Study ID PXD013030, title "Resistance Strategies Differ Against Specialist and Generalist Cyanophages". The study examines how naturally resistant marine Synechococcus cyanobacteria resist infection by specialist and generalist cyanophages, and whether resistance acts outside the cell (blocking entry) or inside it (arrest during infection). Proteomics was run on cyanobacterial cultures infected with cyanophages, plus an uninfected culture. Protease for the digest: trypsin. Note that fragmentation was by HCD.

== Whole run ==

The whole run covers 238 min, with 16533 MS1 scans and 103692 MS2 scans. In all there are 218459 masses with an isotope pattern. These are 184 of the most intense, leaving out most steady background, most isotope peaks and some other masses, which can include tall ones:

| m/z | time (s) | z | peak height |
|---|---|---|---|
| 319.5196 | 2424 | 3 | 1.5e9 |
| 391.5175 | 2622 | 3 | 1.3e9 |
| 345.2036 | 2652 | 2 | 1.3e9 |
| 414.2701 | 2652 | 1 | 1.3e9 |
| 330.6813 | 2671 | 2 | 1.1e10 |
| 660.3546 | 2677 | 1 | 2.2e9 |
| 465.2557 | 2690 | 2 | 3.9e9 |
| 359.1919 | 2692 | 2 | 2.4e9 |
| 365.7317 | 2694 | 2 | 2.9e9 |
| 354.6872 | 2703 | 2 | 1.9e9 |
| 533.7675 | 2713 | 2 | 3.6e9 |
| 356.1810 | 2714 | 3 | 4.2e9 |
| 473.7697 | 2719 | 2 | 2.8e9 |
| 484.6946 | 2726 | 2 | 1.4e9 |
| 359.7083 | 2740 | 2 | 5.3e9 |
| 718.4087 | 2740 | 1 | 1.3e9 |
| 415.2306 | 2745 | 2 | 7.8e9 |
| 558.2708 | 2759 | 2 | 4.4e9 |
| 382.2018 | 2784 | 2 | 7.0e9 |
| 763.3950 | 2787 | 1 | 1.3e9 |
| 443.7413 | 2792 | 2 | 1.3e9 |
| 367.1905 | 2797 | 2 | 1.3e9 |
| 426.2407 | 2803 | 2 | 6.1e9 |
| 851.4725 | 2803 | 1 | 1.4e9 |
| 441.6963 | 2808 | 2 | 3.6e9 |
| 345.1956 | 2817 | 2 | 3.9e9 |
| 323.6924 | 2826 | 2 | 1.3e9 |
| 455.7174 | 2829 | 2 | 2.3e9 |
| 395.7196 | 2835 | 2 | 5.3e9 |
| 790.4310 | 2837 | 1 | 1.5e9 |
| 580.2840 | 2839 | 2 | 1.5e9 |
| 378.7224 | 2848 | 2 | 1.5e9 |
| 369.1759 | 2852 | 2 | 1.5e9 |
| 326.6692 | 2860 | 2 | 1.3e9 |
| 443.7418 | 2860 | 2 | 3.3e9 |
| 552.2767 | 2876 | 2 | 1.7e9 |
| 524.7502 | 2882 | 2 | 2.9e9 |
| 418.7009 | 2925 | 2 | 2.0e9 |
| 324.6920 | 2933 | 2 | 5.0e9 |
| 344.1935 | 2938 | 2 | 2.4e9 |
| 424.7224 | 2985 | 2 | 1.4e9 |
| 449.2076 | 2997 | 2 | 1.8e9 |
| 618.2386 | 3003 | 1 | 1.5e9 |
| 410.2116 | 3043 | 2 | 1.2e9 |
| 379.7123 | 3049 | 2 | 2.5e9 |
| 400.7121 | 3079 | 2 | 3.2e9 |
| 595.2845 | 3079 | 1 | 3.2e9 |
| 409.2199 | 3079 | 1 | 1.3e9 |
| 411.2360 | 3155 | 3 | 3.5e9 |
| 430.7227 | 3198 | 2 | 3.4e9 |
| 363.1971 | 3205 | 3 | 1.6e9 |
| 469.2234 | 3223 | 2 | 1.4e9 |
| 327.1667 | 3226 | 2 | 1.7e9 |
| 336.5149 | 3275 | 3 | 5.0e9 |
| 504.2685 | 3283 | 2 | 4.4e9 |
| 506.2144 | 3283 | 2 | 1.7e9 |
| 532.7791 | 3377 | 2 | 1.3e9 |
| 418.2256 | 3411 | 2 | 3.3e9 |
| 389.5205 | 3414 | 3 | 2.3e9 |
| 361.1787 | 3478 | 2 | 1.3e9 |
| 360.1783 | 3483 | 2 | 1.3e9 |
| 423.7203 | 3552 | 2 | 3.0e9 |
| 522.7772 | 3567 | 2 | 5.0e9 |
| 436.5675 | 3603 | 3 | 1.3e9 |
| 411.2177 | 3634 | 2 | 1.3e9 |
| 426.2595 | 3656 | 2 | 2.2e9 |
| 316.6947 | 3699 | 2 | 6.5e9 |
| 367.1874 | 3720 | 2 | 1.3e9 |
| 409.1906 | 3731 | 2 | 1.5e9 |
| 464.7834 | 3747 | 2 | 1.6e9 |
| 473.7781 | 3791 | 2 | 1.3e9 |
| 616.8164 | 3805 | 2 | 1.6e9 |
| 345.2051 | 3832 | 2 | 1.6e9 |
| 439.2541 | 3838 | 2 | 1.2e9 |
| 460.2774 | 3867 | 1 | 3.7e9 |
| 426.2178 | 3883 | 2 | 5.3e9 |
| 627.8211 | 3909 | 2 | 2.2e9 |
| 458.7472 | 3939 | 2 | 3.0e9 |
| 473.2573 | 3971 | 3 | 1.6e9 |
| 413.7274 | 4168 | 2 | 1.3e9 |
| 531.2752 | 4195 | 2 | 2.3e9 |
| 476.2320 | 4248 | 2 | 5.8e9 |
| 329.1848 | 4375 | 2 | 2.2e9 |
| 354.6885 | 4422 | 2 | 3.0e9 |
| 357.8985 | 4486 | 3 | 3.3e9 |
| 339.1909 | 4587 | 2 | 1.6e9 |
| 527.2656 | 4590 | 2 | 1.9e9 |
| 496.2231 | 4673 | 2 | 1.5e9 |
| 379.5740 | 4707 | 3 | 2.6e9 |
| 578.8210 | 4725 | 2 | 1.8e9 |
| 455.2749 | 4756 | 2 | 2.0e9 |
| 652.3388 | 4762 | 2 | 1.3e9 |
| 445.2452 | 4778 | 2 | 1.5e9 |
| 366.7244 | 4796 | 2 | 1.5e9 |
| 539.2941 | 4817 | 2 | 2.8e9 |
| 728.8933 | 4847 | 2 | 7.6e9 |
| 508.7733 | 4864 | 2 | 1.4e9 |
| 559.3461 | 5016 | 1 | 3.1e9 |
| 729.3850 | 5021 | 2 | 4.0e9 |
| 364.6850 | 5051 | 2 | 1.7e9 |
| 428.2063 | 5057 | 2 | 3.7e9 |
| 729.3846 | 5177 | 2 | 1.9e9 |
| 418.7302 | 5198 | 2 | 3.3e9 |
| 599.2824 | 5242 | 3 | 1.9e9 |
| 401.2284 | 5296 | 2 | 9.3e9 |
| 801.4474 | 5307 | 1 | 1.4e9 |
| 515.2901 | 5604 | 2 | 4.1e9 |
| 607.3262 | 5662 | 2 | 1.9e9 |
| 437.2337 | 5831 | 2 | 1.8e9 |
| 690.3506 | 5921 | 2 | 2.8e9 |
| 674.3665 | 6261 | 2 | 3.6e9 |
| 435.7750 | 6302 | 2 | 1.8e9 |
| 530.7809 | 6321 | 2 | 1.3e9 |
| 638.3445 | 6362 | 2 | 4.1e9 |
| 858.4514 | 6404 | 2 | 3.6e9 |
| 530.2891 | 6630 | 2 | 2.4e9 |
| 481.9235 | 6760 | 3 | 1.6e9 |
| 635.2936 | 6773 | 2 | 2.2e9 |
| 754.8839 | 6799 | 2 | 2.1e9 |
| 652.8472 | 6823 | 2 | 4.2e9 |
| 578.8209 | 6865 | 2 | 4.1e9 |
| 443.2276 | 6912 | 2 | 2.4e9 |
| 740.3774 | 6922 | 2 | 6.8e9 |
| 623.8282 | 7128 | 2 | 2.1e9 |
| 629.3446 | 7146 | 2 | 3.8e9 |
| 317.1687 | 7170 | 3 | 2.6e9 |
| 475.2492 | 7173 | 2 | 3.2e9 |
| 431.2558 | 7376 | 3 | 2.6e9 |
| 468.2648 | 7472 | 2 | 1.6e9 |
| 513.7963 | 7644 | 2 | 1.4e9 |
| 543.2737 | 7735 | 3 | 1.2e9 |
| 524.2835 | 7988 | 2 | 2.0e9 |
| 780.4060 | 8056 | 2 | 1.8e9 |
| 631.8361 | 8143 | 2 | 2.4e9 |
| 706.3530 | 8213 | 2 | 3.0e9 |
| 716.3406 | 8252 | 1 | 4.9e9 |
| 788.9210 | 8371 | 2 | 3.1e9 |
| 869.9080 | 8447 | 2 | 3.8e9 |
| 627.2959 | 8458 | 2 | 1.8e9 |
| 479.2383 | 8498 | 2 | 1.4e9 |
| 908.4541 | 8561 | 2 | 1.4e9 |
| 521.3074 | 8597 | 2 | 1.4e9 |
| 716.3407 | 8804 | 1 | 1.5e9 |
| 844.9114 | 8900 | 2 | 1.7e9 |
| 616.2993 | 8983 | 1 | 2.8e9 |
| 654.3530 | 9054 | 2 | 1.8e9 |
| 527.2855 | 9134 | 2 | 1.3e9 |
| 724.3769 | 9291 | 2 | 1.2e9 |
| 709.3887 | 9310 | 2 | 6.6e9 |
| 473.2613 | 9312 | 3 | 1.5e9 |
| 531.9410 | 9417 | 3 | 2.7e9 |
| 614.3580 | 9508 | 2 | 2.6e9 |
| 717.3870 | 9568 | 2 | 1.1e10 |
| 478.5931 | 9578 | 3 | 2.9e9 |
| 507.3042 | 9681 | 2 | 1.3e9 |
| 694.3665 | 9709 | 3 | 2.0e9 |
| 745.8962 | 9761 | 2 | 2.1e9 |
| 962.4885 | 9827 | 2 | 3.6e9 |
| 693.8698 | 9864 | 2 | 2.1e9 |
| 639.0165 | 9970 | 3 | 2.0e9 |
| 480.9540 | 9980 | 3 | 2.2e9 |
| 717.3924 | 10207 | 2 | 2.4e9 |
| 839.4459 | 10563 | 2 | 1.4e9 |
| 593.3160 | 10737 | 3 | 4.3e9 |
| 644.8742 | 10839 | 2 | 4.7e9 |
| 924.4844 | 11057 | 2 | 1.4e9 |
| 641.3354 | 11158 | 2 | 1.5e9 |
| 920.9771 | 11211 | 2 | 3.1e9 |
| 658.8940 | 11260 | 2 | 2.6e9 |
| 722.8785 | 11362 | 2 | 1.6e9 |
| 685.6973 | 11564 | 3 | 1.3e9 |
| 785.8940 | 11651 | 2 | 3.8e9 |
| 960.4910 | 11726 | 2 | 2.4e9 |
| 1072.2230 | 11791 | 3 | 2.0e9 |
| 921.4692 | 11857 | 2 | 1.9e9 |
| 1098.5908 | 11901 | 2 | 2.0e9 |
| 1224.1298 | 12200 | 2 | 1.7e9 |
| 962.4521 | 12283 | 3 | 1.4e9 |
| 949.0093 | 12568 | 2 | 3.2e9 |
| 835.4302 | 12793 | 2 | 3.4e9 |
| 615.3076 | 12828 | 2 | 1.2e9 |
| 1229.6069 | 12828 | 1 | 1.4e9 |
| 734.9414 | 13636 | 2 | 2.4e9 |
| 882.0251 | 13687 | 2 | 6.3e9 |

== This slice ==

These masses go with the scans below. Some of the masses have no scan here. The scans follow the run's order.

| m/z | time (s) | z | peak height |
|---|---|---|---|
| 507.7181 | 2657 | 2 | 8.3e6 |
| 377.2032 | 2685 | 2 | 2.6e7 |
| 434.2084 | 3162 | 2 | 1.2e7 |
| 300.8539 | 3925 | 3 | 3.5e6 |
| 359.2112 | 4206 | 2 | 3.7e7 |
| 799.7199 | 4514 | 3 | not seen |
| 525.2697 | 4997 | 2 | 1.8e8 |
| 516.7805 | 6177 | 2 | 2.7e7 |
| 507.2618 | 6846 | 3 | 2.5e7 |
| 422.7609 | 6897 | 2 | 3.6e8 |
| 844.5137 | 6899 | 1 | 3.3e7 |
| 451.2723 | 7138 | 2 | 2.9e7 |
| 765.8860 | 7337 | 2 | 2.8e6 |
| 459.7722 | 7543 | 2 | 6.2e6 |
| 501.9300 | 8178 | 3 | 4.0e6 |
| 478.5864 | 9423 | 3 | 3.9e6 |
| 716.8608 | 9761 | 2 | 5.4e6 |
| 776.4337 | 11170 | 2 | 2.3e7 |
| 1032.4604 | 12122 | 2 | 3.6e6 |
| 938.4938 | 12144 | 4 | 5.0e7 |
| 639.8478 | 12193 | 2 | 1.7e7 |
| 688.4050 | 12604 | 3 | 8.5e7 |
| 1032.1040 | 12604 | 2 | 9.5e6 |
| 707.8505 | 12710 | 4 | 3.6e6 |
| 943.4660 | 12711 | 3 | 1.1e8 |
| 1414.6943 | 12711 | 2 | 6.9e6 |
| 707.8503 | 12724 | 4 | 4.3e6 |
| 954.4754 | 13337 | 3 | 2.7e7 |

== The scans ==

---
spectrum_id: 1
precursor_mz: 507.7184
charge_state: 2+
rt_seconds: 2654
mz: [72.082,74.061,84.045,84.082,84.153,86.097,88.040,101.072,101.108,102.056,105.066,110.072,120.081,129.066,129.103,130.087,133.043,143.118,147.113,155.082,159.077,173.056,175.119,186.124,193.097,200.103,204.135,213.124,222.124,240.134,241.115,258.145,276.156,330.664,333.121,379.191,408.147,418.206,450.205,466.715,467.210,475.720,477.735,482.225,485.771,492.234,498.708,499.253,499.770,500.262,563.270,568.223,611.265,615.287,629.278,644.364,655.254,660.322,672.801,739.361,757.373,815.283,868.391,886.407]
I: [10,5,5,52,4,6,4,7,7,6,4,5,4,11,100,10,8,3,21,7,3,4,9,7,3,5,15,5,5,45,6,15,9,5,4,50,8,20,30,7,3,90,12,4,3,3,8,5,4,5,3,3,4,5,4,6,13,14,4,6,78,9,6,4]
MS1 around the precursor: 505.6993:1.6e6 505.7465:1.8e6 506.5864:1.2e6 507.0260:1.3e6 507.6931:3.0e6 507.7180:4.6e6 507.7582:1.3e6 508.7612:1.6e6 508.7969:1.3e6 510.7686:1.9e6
Assignments:
84.08: immonium K-17
88.04: a1
101.11: immonium K
129.10: y1-18
130.09: y1-17
147.11: y1
173.06: b2
186.12: y2-18
204.14: y2
418.21: y8-64(2+)
450.21: y8(2+)
475.72: precursor-64(2+)
498.71: precursor-18(2+)
Peptide matches: {"DGGDRYM(ox)GK": "strong, 90%"}

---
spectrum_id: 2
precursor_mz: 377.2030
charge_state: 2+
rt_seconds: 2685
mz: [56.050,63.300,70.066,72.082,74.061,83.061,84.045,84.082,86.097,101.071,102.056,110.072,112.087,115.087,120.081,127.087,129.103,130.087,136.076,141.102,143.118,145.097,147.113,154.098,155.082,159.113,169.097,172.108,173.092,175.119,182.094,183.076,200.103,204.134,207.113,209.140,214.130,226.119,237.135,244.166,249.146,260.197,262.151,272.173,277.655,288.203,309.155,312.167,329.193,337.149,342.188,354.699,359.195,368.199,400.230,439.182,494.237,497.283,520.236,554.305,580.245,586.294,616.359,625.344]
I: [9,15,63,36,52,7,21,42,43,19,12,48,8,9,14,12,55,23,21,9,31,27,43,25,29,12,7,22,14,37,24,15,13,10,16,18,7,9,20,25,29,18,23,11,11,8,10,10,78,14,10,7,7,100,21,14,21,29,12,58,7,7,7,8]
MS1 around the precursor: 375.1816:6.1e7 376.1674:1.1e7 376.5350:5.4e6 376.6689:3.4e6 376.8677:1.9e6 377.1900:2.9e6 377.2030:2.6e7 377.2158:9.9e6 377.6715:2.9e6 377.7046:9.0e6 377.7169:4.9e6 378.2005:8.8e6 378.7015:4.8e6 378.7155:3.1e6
Assignments:
70.07: immonium P
84.05: immonium Q-17
101.07: a1
112.09: immonium R-17
172.11: a2
175.12: y1
182.09: b2-18
183.08: b2-17
200.10: b2
214.13: y2-18
226.12: AGP internal
249.15: y5(2+)
277.66: y6(2+)
312.17: y3-17
329.19: y3
337.15: b4-17
368.20: precursor-18(2+)
400.23: y4
497.28: y5
554.31: y6
625.34: y7
Peptide matches: {"QAGPAPGR": "very strong, 99%"}

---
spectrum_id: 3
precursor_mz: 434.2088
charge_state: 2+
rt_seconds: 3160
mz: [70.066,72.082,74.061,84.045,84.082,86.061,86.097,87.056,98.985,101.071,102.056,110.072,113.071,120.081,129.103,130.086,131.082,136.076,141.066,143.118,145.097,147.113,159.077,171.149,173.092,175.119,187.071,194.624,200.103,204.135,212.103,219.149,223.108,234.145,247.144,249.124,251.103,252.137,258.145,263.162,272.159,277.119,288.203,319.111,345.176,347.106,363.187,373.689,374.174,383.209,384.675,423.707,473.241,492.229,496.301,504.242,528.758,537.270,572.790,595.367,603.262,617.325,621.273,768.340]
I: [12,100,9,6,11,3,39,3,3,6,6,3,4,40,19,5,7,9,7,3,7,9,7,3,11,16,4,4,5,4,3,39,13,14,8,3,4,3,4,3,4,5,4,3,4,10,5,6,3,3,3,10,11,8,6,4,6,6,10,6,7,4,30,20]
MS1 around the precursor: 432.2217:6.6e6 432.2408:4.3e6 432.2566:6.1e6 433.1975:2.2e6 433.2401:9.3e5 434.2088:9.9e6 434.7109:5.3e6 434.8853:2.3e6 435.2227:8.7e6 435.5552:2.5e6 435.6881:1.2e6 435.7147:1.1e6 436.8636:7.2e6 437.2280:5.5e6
Assignments:
72.08: immonium V
84.05: immonium E-18
84.08: immonium K-17
102.06: immonium E
120.08: immonium F
129.10: y1-18
130.09: y1-17
147.11: y1
219.15: a2
234.15: y2
247.14: b2
249.12: FE-28 internal
277.12: FE internal
345.18: y3-18
363.19: y3
384.68: y6(2+)
492.23: y4
603.26: y5-18
621.27: y5
768.34: y6
Peptide matches: {"VFEEESK": "very strong, 99%"}

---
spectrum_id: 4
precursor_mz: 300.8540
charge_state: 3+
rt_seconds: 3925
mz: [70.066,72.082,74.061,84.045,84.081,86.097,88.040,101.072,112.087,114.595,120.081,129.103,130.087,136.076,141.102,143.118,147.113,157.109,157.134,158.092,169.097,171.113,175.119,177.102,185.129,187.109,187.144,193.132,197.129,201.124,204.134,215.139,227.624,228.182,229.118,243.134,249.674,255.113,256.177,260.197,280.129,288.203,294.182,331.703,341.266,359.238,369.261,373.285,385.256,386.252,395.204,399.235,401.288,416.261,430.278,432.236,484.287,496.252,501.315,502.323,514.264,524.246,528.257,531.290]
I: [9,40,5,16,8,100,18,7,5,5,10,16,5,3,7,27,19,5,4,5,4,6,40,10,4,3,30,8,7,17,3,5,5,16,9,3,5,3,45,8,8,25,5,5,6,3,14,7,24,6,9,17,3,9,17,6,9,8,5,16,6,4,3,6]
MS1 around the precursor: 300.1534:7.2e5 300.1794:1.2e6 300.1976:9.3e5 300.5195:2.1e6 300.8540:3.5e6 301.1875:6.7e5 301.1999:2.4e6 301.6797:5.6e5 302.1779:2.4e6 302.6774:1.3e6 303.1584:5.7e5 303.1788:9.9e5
Assignments:
72.08: immonium V
84.05: immonium Q-17
86.10: immonium L/I
88.04: immonium D
101.07: immonium Q
112.09: immonium R-17
120.08: b2-17(2+)
157.11: y1-18
158.09: y1-17
175.12: y1
201.12: LD-28 internal
228.18: a2
229.12: LD internal
256.18: b2
288.20: y2
341.27: a3
369.26: b3
399.24: y3-17
416.26: y3
484.29: b4
514.26: y4-17
531.29: y4
Peptide matches: {"RVLDQIR isolated at M+1": "moderate, 80%", "IERELLK": "very weak, 15%"}
More than one sequence is compatible with the scan.

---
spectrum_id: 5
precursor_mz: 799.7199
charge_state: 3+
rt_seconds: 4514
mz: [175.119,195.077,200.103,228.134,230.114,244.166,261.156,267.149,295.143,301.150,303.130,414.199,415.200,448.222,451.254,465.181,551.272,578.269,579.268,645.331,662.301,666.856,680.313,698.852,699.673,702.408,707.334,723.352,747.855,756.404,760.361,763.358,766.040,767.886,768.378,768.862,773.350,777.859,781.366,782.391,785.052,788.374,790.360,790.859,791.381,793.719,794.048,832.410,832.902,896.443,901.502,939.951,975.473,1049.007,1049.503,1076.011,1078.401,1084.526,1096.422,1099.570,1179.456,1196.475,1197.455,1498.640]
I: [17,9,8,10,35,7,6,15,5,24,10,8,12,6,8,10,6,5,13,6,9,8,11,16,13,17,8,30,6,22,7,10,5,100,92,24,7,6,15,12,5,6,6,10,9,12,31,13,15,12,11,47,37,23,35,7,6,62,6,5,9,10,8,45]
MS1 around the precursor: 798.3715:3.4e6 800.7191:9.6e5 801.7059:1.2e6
Assignments:
175.12: y1
230.11: b2
301.15: b3
448.22: b4
645.33: y6
699.67: y18(3+)
723.35: y19(3+)
760.36: y7
766.04: y20(3+)
793.72: precursor-18(3+)
794.05: precursor-17(3+)
832.41: y14(2+)
896.44: y15(2+)
939.95: y16(2+)
975.47: y17(2+)
1049.01: y18(2+)
1049.50: y18(2+) isotope
1076.01: y19-17(2+)
1084.53: y19(2+)
Peptide matches: {"TQAFASQKPYETERDTASPNR": "strong, 90%"}

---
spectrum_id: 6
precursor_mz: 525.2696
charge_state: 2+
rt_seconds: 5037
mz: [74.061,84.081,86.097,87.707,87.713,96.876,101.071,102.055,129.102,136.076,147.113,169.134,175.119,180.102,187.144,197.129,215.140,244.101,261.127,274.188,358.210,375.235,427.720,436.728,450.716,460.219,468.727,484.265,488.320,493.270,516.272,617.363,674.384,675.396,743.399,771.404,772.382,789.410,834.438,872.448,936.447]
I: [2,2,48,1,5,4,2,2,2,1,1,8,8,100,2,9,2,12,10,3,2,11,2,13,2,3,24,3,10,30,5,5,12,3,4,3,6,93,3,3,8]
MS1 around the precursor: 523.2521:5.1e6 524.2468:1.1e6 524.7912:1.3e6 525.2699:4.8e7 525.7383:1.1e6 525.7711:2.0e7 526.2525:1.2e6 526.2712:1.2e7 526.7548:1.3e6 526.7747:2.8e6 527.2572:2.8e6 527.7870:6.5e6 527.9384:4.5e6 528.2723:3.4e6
Assignments:
74.06: immonium T
86.10: immonium L/I
102.06: immonium E
175.12: y1
187.14: IT-28 internal
197.13: b2-64
215.14: IT internal
261.13: b2
274.19: y2
358.21: y3-17
375.24: y3
436.73: y8-64(2+)
460.22: y8-17(2+)
468.73: y8(2+)
488.32: y4
493.27: precursor-64(2+)
617.36: y5
674.38: y6
771.40: y7-18
772.38: y7-17
789.41: y7
872.45: y8-64
936.45: y8
Peptide matches: {"LM(ox)N(deam)GEITVR": "very strong, 99%"}

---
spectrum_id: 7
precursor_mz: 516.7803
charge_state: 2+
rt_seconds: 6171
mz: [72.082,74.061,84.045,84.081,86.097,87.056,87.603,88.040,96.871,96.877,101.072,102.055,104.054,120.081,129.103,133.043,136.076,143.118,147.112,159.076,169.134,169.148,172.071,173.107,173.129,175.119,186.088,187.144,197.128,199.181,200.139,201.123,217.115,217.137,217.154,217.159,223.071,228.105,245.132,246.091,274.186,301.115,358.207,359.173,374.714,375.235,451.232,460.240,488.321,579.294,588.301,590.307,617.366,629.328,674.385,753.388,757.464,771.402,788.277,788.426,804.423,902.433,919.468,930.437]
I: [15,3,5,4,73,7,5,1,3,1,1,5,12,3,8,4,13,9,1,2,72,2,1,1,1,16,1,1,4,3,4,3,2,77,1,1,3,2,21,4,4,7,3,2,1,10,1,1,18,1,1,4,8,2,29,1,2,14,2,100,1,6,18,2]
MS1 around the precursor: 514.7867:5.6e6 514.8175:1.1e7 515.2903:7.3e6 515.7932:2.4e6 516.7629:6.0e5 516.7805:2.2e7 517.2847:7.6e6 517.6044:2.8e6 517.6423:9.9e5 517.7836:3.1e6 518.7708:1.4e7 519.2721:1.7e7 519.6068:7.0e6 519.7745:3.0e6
Relative to scan 6, this peptide measures about 16.98 Da lighter. The peaks in common include that scan's y1, y2, y3, y4, y5 and y6. Moved by the same mass, divided by the ion's charge: that scan's y8 to 919.47, y8(2+) to 460.24.
Assignments:
72.08: immonium V
74.06: immonium T
84.05: immonium E-18
86.10: immonium L/I
87.06: immonium N
102.06: immonium E
104.05: immonium M
172.07: NG internal
173.13: TV-28 internal
175.12: y1
201.12: TV internal
217.14: a2
245.13: b2
246.09: MN internal
274.19: y2
301.12: NGE internal
358.21: y3-17
359.17: b3
375.24: y3
451.23: y8-18(2+)
460.24: y8(2+)
488.32: y4
617.37: y5
674.39: y6
771.40: y7-17
788.43: y7
902.43: y8-17
919.47: y8
Peptide matches: {"LMNGEITVR": "very strong, 99%"}

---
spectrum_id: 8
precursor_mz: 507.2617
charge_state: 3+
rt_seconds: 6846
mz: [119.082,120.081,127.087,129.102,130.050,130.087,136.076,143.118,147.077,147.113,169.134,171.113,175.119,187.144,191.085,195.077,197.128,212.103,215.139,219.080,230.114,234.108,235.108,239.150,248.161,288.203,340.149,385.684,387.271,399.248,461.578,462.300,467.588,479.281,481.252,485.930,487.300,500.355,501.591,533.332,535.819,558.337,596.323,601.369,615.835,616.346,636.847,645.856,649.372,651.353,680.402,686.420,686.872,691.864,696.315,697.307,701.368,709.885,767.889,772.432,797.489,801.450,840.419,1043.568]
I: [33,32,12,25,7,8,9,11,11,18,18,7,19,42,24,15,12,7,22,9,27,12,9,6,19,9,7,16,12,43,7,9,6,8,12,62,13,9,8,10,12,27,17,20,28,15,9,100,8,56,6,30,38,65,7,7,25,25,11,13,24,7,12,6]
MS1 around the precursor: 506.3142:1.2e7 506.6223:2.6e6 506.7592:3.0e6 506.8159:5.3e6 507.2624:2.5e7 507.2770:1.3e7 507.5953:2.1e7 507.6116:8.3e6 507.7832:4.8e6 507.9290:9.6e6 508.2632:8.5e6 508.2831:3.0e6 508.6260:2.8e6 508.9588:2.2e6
Assignments:
175.12: y1
191.09: a2
219.08: b2
288.20: y2
387.27: y3
479.28: y8(2+)
485.93: precursor-64(3+)
500.36: y4
501.59: precursor-17(3+)
535.82: y9(2+)
615.84: y10(2+)
651.35: y11(2+)
686.42: y6
686.87: y12(2+)
801.45: y7
Peptide matches: {"M(ox)AAC(cam)LRDGEIVLR": "very strong, 99%"}

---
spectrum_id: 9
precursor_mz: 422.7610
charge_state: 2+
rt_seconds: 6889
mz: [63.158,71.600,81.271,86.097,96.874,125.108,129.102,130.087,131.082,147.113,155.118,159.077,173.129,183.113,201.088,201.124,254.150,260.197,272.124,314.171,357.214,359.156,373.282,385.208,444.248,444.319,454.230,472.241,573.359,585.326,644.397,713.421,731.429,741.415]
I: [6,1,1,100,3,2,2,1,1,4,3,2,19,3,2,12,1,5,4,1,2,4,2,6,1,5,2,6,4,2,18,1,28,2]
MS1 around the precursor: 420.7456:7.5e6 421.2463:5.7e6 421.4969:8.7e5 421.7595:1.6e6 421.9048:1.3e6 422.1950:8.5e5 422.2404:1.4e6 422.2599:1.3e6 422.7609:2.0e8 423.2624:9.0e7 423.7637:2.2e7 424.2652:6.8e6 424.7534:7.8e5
Assignments:
86.10: immonium L/I
129.10: y1-18
130.09: y1-17
131.08: SA-28 internal
147.11: y1
159.08: SA internal
173.13: a2
183.11: b2-18
201.09: AE internal
201.12: b2
254.15: b3-18
260.20: y2
272.12: AEA internal
314.17: EAL internal
357.21: y7-18(2+)
359.16: SAEA internal
373.28: y3
385.21: AEAL internal
444.25: a5
444.32: y4
454.23: b5-18
472.24: b5
573.36: y5
585.33: b6
644.40: y6
713.42: y7-18
731.43: y7
Peptide matches: {"LSAEALIK": "very strong, 99%"}

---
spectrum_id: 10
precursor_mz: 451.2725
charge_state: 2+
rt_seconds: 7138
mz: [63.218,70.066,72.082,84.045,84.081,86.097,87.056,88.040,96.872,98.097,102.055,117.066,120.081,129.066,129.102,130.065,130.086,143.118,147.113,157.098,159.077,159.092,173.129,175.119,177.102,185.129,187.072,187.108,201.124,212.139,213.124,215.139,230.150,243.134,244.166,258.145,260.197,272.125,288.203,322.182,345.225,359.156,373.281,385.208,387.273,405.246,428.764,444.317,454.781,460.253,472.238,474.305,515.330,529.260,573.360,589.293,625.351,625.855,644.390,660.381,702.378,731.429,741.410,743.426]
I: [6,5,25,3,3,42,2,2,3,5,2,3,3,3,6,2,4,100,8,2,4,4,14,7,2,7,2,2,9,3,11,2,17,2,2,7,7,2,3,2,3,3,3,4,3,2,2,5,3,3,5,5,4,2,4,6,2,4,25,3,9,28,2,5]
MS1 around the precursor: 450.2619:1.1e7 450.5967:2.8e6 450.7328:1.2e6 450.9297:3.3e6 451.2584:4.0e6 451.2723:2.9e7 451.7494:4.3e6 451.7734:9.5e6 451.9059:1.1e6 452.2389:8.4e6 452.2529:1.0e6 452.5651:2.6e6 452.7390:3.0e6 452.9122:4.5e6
Relative to scan 9, this peptide measures about 57.02 Da heavier. Recurring here: scan 9's y1, y2, y3, y4, y5, y6 and y7. Moved by the same mass: scan 9's b2 to 258.15, b5 to 529.26.
Assignments:
84.05: immonium E-18
84.08: immonium K-17
86.10: immonium L/I
102.06: immonium E
129.10: y1-18
130.09: y1-17
143.12: a1
147.11: y1
159.08: SA internal
185.13: AL internal
230.15: a2
258.15: b2
260.20: y2
272.13: AEA internal
359.16: SAEA internal
373.28: y3
385.21: AEAL internal
444.32: y4
529.26: b5
573.36: y5
644.39: y6
731.43: y7
Peptide matches: {"(cam)-LSAEALIK": "strong, 85%", "anything else": "very weak, 15%"}

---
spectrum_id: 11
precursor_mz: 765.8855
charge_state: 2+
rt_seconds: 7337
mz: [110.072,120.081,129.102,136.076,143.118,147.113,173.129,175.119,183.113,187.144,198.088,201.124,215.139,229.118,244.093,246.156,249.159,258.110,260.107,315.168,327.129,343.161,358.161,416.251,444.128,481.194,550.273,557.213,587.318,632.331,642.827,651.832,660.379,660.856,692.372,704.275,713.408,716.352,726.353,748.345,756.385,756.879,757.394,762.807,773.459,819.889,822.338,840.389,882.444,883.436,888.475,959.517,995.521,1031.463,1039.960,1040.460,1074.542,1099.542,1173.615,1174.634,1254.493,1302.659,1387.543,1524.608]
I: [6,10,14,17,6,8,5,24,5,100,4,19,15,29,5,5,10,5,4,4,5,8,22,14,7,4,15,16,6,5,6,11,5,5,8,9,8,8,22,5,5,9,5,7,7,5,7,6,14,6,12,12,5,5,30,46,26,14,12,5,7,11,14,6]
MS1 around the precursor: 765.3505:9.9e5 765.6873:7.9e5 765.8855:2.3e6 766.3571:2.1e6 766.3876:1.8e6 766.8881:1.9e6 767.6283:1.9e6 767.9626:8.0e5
Assignments:
175.12: y1
201.12: a2
229.12: b2
358.16: b3
587.32: y10(2+)
642.83: y11-18(2+)
651.83: y11(2+)
716.35: y12(2+)
756.88: precursor-18(2+)
773.46: y6
888.48: y7
959.52: y8
1074.54: y9
1173.62: y10
1302.66: y11
Peptide matches: {"VEEVDADLEDLKR": "very strong, 99%"}

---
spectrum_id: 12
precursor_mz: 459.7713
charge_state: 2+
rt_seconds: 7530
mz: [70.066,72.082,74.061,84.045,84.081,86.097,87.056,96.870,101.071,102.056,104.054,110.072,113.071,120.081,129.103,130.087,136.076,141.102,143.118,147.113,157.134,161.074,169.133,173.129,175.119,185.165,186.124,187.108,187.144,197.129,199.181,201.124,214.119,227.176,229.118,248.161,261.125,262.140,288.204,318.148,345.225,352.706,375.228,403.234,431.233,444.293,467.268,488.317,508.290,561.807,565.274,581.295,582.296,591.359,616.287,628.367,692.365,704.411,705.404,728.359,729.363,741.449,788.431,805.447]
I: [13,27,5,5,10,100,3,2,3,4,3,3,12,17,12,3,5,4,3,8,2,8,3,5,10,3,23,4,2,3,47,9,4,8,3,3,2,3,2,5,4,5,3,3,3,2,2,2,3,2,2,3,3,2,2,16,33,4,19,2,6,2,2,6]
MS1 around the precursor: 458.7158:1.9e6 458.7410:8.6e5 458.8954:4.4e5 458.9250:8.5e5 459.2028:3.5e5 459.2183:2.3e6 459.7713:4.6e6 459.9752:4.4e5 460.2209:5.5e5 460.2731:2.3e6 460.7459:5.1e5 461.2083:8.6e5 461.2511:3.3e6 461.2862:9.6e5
Assignments:
84.08: immonium K-17
86.10: immonium L/I
104.05: immonium M
129.10: y1-18
130.09: y1-17
147.11: y1
199.18: a2
201.12: LD-28 internal
227.18: b2
229.12: LD internal
261.13: M(ox)L internal
262.14: y2
318.15: IGM(ox) internal
375.23: y3
431.23: b4
628.37: y6-64
692.37: y6
741.45: y7-64
788.43: y7-17
805.45: y7
Peptide matches: {"LIGM(ox)LLDK": "very strong, 99%"}

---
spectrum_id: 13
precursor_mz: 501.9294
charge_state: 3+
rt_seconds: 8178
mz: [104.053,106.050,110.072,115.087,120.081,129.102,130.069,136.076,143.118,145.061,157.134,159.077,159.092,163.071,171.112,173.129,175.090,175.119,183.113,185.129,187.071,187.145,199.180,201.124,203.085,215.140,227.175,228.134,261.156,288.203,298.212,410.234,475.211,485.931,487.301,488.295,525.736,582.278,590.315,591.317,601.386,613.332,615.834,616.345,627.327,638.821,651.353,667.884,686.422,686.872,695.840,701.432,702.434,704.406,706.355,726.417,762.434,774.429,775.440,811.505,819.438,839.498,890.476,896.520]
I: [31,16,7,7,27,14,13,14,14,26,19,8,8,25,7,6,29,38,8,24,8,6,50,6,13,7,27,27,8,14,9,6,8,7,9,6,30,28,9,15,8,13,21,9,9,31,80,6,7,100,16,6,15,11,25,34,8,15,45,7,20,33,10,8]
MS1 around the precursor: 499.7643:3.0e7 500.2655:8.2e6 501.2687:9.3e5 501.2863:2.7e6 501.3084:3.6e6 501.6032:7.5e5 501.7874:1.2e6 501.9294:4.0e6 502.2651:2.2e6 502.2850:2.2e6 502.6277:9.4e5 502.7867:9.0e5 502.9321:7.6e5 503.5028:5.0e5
Against scan 8, the neutral mass is about 16.00 Da lighter. Shared peaks include that scan's y1, y2, y6, y10(2+), y11(2+) and y12(2+). Moved by the same mass: that scan's b2 to 203.09.
Assignments:
104.05: immonium M
175.09: a2
175.12: y1
203.09: b2
288.20: y2
615.83: y10(2+)
651.35: y11(2+)
686.42: y6
686.87: y12(2+)
Peptide matches: {"MAAC(cam)LRDGEIVLR": "very strong, 98%"}

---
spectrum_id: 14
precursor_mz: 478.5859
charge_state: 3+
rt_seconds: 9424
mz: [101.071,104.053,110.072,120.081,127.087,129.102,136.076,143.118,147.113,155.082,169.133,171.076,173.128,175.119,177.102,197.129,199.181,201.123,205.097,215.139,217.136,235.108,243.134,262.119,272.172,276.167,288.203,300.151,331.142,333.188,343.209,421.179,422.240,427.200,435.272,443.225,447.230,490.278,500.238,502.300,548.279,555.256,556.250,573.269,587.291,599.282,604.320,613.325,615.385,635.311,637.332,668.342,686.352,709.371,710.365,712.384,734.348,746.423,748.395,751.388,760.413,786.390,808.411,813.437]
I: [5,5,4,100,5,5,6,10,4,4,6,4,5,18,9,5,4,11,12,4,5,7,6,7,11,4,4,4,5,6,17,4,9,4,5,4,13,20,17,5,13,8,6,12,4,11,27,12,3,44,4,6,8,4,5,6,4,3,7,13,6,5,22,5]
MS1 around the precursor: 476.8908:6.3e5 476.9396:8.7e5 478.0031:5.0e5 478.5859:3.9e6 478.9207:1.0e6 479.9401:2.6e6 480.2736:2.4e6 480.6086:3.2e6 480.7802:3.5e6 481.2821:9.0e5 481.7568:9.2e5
Assignments:
101.07: a1
104.05: immonium M
175.12: y1
331.14: b3
333.19: y3
422.24: y8-18(2+)
427.20: b4-17
447.23: y4
548.28: y5
555.26: b5-18
573.27: b5
635.31: y6
668.34: b6-18
686.35: b6
748.40: y7
Peptide matches: {"QAMLEILSTNTGR": "very strong, 99%"}

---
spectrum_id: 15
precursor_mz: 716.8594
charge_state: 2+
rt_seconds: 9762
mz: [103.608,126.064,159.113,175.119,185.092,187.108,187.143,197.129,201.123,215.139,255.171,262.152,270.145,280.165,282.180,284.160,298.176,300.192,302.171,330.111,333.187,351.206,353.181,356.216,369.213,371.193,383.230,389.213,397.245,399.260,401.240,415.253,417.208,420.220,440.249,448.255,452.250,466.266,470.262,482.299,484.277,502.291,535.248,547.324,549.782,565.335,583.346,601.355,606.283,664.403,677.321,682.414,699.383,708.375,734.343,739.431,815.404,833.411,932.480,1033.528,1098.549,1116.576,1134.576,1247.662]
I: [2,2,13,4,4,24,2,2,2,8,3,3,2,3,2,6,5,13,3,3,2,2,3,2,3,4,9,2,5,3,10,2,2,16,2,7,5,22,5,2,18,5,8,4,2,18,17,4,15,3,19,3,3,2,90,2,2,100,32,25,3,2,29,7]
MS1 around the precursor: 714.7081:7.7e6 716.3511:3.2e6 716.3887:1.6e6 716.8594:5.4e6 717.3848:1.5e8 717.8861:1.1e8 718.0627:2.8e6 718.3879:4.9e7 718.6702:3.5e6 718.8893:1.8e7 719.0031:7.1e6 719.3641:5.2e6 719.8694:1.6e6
Against scan 14, this peptide measures about 1.03 Da lighter. Shared peaks include scan 14's y1 and y3. Shifted by that mass: that scan's b3 to 330.11.
Assignments:
175.12: y1
330.11: b3
333.19: y3
Peptide matches: {"(pyro)-QAM(ox)LEILSTNTGR": "strong, 90%"}
Probably mixed in: SVITTVVGAADSASR (2+), giving b2 187.11, y2 262.15, b3 300.19, b4 401.24, y4 420.22, y5 535.25, b6 601.36, y6 606.28, y7 677.32, y8 734.34, y9 833.41, y10 932.48, y11 1033.53, y12 1134.58, y13 1247.66

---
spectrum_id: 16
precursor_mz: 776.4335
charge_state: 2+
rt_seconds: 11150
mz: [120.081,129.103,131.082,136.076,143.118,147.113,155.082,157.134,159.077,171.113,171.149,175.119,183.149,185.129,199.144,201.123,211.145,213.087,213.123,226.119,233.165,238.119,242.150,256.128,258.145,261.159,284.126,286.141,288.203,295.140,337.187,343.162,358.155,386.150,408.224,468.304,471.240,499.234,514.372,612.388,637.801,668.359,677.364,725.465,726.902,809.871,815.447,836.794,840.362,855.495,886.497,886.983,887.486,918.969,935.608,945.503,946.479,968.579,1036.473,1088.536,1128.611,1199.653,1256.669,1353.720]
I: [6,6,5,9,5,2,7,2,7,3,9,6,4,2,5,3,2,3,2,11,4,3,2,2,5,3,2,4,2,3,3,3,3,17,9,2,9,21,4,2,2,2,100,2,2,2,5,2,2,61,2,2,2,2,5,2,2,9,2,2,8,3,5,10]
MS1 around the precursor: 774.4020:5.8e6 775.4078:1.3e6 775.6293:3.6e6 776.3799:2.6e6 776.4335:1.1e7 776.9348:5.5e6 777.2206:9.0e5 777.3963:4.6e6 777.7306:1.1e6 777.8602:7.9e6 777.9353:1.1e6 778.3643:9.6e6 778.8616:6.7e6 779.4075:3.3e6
Assignments:
155.08: PG internal
171.15: a2
175.12: y1
183.15: IP-28 internal
199.14: b2
211.15: IP internal
226.12: PGA internal
288.20: y2
386.15: PGAC(cam) internal
499.23: PGAC(cam)I internal
514.37: y4
668.36: y12-18(2+)
677.36: y12(2+)
726.90: y13(2+)
855.50: y7
968.58: y8
1128.61: y9
1199.65: y10
1256.67: y11
1353.72: y12
Peptide matches: {"VVPGAC(cam)IPEDLILR": "very strong, 99%"}

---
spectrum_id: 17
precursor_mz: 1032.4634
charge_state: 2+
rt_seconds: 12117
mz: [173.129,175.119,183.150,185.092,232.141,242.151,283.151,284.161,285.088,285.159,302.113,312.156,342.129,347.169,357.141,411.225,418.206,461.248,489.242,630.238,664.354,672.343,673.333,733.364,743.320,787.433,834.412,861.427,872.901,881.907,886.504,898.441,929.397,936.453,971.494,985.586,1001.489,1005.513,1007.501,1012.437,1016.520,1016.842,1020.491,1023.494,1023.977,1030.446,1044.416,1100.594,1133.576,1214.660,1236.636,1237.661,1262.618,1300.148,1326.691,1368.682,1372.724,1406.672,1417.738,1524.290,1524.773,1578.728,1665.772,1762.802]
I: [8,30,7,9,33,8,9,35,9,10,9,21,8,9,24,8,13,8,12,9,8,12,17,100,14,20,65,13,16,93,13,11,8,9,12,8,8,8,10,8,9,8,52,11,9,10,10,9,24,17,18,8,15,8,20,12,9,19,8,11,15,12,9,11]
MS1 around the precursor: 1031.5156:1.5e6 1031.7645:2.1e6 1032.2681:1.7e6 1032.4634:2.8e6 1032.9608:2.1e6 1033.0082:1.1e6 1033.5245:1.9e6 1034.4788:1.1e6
Assignments:
175.12: y1
185.09: PS internal
232.14: y2
302.11: b2
347.17: y3
357.14: DPSG internal
418.21: y4
489.24: y5
733.36: y7
834.41: y8
872.90: y17-18(2+)
881.91: y17(2+)
1020.49: y9
1133.58: y10
1262.62: y11
1406.67: y13
1578.73: y15
1762.80: y17
Peptide matches: {"WDPSGDGSELWTPFAADGR": "very strong, 99%"}

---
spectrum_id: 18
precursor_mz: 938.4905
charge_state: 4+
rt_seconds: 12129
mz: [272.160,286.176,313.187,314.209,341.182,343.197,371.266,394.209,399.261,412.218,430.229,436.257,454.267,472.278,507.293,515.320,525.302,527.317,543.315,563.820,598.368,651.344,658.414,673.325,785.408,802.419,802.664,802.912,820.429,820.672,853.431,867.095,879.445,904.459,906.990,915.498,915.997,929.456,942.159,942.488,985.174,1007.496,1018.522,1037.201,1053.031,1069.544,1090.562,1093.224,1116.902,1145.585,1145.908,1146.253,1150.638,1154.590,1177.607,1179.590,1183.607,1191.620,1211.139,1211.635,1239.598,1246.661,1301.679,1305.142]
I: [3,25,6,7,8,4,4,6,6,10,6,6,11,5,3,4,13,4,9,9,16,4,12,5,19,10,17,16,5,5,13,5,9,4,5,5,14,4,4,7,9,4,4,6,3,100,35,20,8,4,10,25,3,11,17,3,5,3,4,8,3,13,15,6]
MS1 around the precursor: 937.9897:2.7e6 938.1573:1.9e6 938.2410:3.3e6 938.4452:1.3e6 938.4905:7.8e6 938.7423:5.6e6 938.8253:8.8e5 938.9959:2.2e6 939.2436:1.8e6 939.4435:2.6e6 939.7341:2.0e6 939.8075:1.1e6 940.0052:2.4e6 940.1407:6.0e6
Assignments:
272.16: LSA internal
314.21: b3
343.20: y10(3+)
454.27: b5-18
472.28: b5
515.32: a6
525.30: b6-18
543.32: b6
563.82: y11(2+)
598.37: y6
785.41: y22(3+)
904.46: y25(3+)
942.16: y26(3+)
942.49: y26(3+) isotope
985.17: y27(3+)
1037.20: y29(3+)
1069.54: y30(3+)
1093.22: y31(3+)
1116.90: y32(3+)
1145.91: y33(3+)
1146.25: y33(3+) isotope
1177.61: y22(2+)
1183.61: y34(3+)
Peptide matches: {"SLLSAAPGVELIEDPATNRFPMPTDVTGRDPVAVGR isolated at M+2": "strong, 90%"}

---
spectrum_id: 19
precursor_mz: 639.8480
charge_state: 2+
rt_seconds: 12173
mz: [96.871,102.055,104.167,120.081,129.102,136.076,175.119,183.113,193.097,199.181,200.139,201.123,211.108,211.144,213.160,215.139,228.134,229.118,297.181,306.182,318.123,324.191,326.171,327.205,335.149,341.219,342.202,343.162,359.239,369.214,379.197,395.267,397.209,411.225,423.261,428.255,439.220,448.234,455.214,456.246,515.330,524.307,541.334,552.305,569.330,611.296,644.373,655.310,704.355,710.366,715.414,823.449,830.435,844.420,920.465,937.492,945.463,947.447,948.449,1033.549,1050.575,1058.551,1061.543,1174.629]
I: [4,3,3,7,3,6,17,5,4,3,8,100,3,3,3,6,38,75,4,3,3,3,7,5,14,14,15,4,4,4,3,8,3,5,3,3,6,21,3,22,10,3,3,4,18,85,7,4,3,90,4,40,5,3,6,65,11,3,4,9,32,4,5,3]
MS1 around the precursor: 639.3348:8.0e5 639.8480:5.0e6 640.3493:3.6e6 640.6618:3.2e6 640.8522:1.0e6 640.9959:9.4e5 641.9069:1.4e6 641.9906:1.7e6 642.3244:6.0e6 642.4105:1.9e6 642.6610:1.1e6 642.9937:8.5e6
Assignments:
136.08: immonium Y
175.12: y1
200.14: LN-28 internal
201.12: a2
211.11: b2-18
213.16: LV internal
228.13: LN internal
229.12: b2
318.12: y2-17
324.19: b3-18
327.21: NLV internal
335.15: y2
341.22: ILN internal
342.20: b3
439.22: b4-17
448.23: y3
456.25: b4
541.33: a5
552.31: b5-17
569.33: b5
611.30: y4
710.37: y5
823.45: y6
920.47: y7-17
937.49: y7
1033.55: y8-17
1050.58: y8
Peptide matches: {"DILNLVYLC(cam)R": "very strong, 99%"}
Probably mixed in: EIATAYNVLDDAEGVALR (3+), giving y3 359.24, y5 515.33, y6 644.37, y7 715.41, y8 830.44, y9 945.46, y10 1058.55

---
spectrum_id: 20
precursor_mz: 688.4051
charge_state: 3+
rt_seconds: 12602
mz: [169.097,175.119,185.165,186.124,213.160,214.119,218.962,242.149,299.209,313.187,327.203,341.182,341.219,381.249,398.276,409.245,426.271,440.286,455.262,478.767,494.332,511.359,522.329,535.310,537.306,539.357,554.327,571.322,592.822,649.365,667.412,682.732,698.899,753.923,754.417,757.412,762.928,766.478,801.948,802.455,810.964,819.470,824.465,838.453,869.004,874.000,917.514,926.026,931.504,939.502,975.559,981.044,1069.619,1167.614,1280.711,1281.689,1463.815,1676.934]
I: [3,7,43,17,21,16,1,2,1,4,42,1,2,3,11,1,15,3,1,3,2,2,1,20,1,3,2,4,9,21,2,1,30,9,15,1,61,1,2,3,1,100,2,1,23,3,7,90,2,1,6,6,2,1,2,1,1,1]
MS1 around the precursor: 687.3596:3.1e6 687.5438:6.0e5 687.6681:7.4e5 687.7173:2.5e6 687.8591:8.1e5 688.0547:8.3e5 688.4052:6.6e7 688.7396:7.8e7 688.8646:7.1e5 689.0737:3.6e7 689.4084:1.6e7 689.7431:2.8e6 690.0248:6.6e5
Assignments:
169.10: PA internal
175.12: y1
185.17: a2
186.12: VN-28 internal
213.16: b2
214.12: VN internal
242.15: LQ internal
299.21: a3
313.19: VNV internal
327.20: b3
341.22: VLQ internal
398.28: a4
409.25: b4-17
426.27: b4
440.29: VLQV internal
455.26: NVLQ internal
478.77: y8(2+)
511.36: a5
522.33: b5-17
535.31: y9(2+)
539.36: b5
571.32: y5
592.82: y10(2+)
649.37: y11(2+)
667.41: b6
682.73: precursor-17(3+)
698.90: y12(2+)
753.92: y13-18(2+)
754.42: y13-17(2+)
762.93: y13(2+)
766.48: b7
810.96: y14-17(2+)
819.47: y14(2+)
838.45: y7-17
869.00: y15(2+)
917.51: y16-17(2+)
926.03: y16(2+)
939.50: y8-17
975.56: y17(2+)
1069.62: y9
1167.61: y10-17
Peptide matches: {"LVNVLQVLDLTQRPAVER": "very strong, 99%"}

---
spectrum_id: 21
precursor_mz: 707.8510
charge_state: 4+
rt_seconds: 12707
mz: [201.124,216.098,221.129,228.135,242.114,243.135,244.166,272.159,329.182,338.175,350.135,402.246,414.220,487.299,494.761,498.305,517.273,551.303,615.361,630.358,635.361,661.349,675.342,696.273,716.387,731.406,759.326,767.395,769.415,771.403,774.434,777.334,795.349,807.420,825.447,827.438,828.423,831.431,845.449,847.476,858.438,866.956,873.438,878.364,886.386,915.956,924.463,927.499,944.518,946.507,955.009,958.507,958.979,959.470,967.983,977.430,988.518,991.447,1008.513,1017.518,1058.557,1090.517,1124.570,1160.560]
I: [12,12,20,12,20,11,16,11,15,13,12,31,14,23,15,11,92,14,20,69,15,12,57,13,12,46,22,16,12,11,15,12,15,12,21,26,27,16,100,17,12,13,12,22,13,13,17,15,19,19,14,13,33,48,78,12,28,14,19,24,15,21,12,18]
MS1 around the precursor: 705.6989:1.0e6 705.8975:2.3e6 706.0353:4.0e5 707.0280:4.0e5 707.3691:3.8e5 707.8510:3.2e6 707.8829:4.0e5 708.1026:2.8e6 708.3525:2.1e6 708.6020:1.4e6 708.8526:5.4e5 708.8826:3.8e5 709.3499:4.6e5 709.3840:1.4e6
Assignments:
216.10: NT internal
228.14: QV internal
242.11: b3-18
243.14: EL internal
329.18: NTL internal
350.14: SFD internal
402.25: y3
414.22: y7-18(2+)
517.27: y4
630.36: y5
731.41: y6
795.35: b8
827.44: y7-18
828.42: y7-17
845.45: y7
858.44: y14-17(2+)
866.96: y14(2+)
886.39: b16(2+)
915.96: y15-17(2+)
924.46: y15(2+)
927.50: y8-17
944.52: y8
958.98: y16-18(2+)
959.47: y16-17(2+)
967.98: y16(2+)
1008.51: y17-18(2+)
1017.52: y17(2+)
1124.57: y19(2+)
Peptide matches: {"ASTSSFDVVSDFDRQELVNTLDQVR": "very strong, 99%"}

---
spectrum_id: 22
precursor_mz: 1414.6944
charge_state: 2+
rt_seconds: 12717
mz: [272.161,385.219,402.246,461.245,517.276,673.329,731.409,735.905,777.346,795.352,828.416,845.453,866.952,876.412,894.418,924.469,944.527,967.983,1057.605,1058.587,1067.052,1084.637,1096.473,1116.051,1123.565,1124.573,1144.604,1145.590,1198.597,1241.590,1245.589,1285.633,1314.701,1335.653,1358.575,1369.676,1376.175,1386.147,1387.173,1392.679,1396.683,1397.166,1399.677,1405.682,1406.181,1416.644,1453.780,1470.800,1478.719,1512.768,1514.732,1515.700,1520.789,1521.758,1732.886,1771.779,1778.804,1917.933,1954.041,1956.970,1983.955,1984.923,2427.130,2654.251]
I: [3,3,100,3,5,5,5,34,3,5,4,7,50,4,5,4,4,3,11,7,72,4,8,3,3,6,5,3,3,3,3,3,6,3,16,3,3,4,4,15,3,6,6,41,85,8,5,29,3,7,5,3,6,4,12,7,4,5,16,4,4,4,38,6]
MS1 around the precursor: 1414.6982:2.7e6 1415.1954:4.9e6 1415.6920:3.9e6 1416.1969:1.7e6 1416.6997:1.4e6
Same neutral mass as scan 21, in a different charge state and at about the same time. Shared peaks include that scan's y4, y6, y7, y8, y14(2+), y15(2+), y16(2+) and y19(2+).
Assignments:
385.22: y3-17
402.25: y3
517.28: y4
731.41: y6
735.91: y12(2+)
777.35: b8-18
795.35: b8
828.42: y7-17
845.45: y7
866.95: y14(2+)
876.41: b9-18
894.42: b9
924.47: y15(2+)
944.53: y8
967.98: y16(2+)
1057.61: y9
1067.05: y18(2+)
1096.47: b11
1116.05: y19-17(2+)
1124.57: y19(2+)
1314.70: y11
1335.65: y23(2+)
1358.58: b13
1405.68: precursor-18(2+)
1406.18: precursor-17(2+)
1453.78: y12-17
1470.80: y12
1732.89: y14
1771.78: b16
1917.93: y16-17
1983.96: b18
2427.13: b22
2654.25: b24
Peptide matches: {"ASTSSFDVVSDFDRQELVNTLDQVR": "very strong, 99%"}

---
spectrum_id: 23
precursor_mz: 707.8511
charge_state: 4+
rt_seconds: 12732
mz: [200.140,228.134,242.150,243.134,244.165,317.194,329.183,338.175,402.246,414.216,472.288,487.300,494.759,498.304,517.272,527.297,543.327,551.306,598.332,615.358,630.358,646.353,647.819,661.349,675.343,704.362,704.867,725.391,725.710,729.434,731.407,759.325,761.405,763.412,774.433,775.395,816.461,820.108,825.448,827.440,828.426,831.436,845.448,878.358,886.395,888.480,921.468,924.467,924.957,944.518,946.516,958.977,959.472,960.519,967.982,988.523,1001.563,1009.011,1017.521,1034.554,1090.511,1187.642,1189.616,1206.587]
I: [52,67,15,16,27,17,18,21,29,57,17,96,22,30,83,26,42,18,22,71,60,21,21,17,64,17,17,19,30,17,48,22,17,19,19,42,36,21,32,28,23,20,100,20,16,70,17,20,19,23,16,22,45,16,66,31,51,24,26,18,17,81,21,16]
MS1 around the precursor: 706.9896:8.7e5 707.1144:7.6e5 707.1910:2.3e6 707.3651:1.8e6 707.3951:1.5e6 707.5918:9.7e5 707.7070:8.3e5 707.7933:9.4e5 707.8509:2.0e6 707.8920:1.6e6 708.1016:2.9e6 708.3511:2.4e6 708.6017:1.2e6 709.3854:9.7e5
The same precursor as scan 21 and at about the same time. Shared peaks include that scan's y4, y5, y6, y7, y8, y15(2+), y16(2+) and y17(2+).
Assignments:
329.18: NTL internal
402.25: y3
517.27: y4
527.30: RQEL internal
630.36: y5
731.41: y6
827.44: y7-18
828.43: y7-17
845.45: y7
886.40: b16(2+)
924.47: y15(2+)
944.52: y8
958.98: y16-18(2+)
959.47: y16-17(2+)
967.98: y16(2+)
1009.01: y17-17(2+)
1017.52: y17(2+)
Peptide matches: {"ASTSSFDVVSDFDRQELVNTLDQVR": "strong, 90%"}

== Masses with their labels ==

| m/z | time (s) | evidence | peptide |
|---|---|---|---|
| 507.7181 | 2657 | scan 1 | DGGDRYM(ox)GK |
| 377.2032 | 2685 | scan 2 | QAGPAPGR |
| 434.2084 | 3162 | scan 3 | VFEEESK |
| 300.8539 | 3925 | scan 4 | RVLDQIR isolated at M+1 (uncertain) |
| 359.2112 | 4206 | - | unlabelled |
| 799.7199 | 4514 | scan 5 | TQAFASQKPYETERDTASPNR |
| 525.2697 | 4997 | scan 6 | LM(ox)N(deam)GEITVR |
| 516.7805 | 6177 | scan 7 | LMNGEITVR |
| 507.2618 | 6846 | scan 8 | M(ox)AAC(cam)LRDGEIVLR |
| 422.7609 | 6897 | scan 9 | LSAEALIK |
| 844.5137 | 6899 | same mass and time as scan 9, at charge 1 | LSAEALIK |
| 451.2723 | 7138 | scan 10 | (cam)-LSAEALIK |
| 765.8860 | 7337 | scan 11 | VEEVDADLEDLKR |
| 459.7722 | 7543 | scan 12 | LIGM(ox)LLDK |
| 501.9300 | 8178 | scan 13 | MAAC(cam)LRDGEIVLR |
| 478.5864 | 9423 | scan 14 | QAMLEILSTNTGR |
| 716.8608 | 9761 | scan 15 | (pyro)-QAM(ox)LEILSTNTGR |
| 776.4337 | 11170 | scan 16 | VVPGAC(cam)IPEDLILR |
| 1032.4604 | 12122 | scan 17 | WDPSGDGSELWTPFAADGR |
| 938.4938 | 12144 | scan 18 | SLLSAAPGVELIEDPATNRFPMPTDVTGRDPVAVGR isolated at M+2 |
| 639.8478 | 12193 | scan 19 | DILNLVYLC(cam)R |
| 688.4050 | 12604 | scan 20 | LVNVLQVLDLTQRPAVER |
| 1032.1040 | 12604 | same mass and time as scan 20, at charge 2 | LVNVLQVLDLTQRPAVER |
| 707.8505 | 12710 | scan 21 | ASTSSFDVVSDFDRQELVNTLDQVR |
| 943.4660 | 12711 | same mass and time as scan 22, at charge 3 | ASTSSFDVVSDFDRQELVNTLDQVR |
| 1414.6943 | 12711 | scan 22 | ASTSSFDVVSDFDRQELVNTLDQVR |
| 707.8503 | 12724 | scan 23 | ASTSSFDVVSDFDRQELVNTLDQVR |
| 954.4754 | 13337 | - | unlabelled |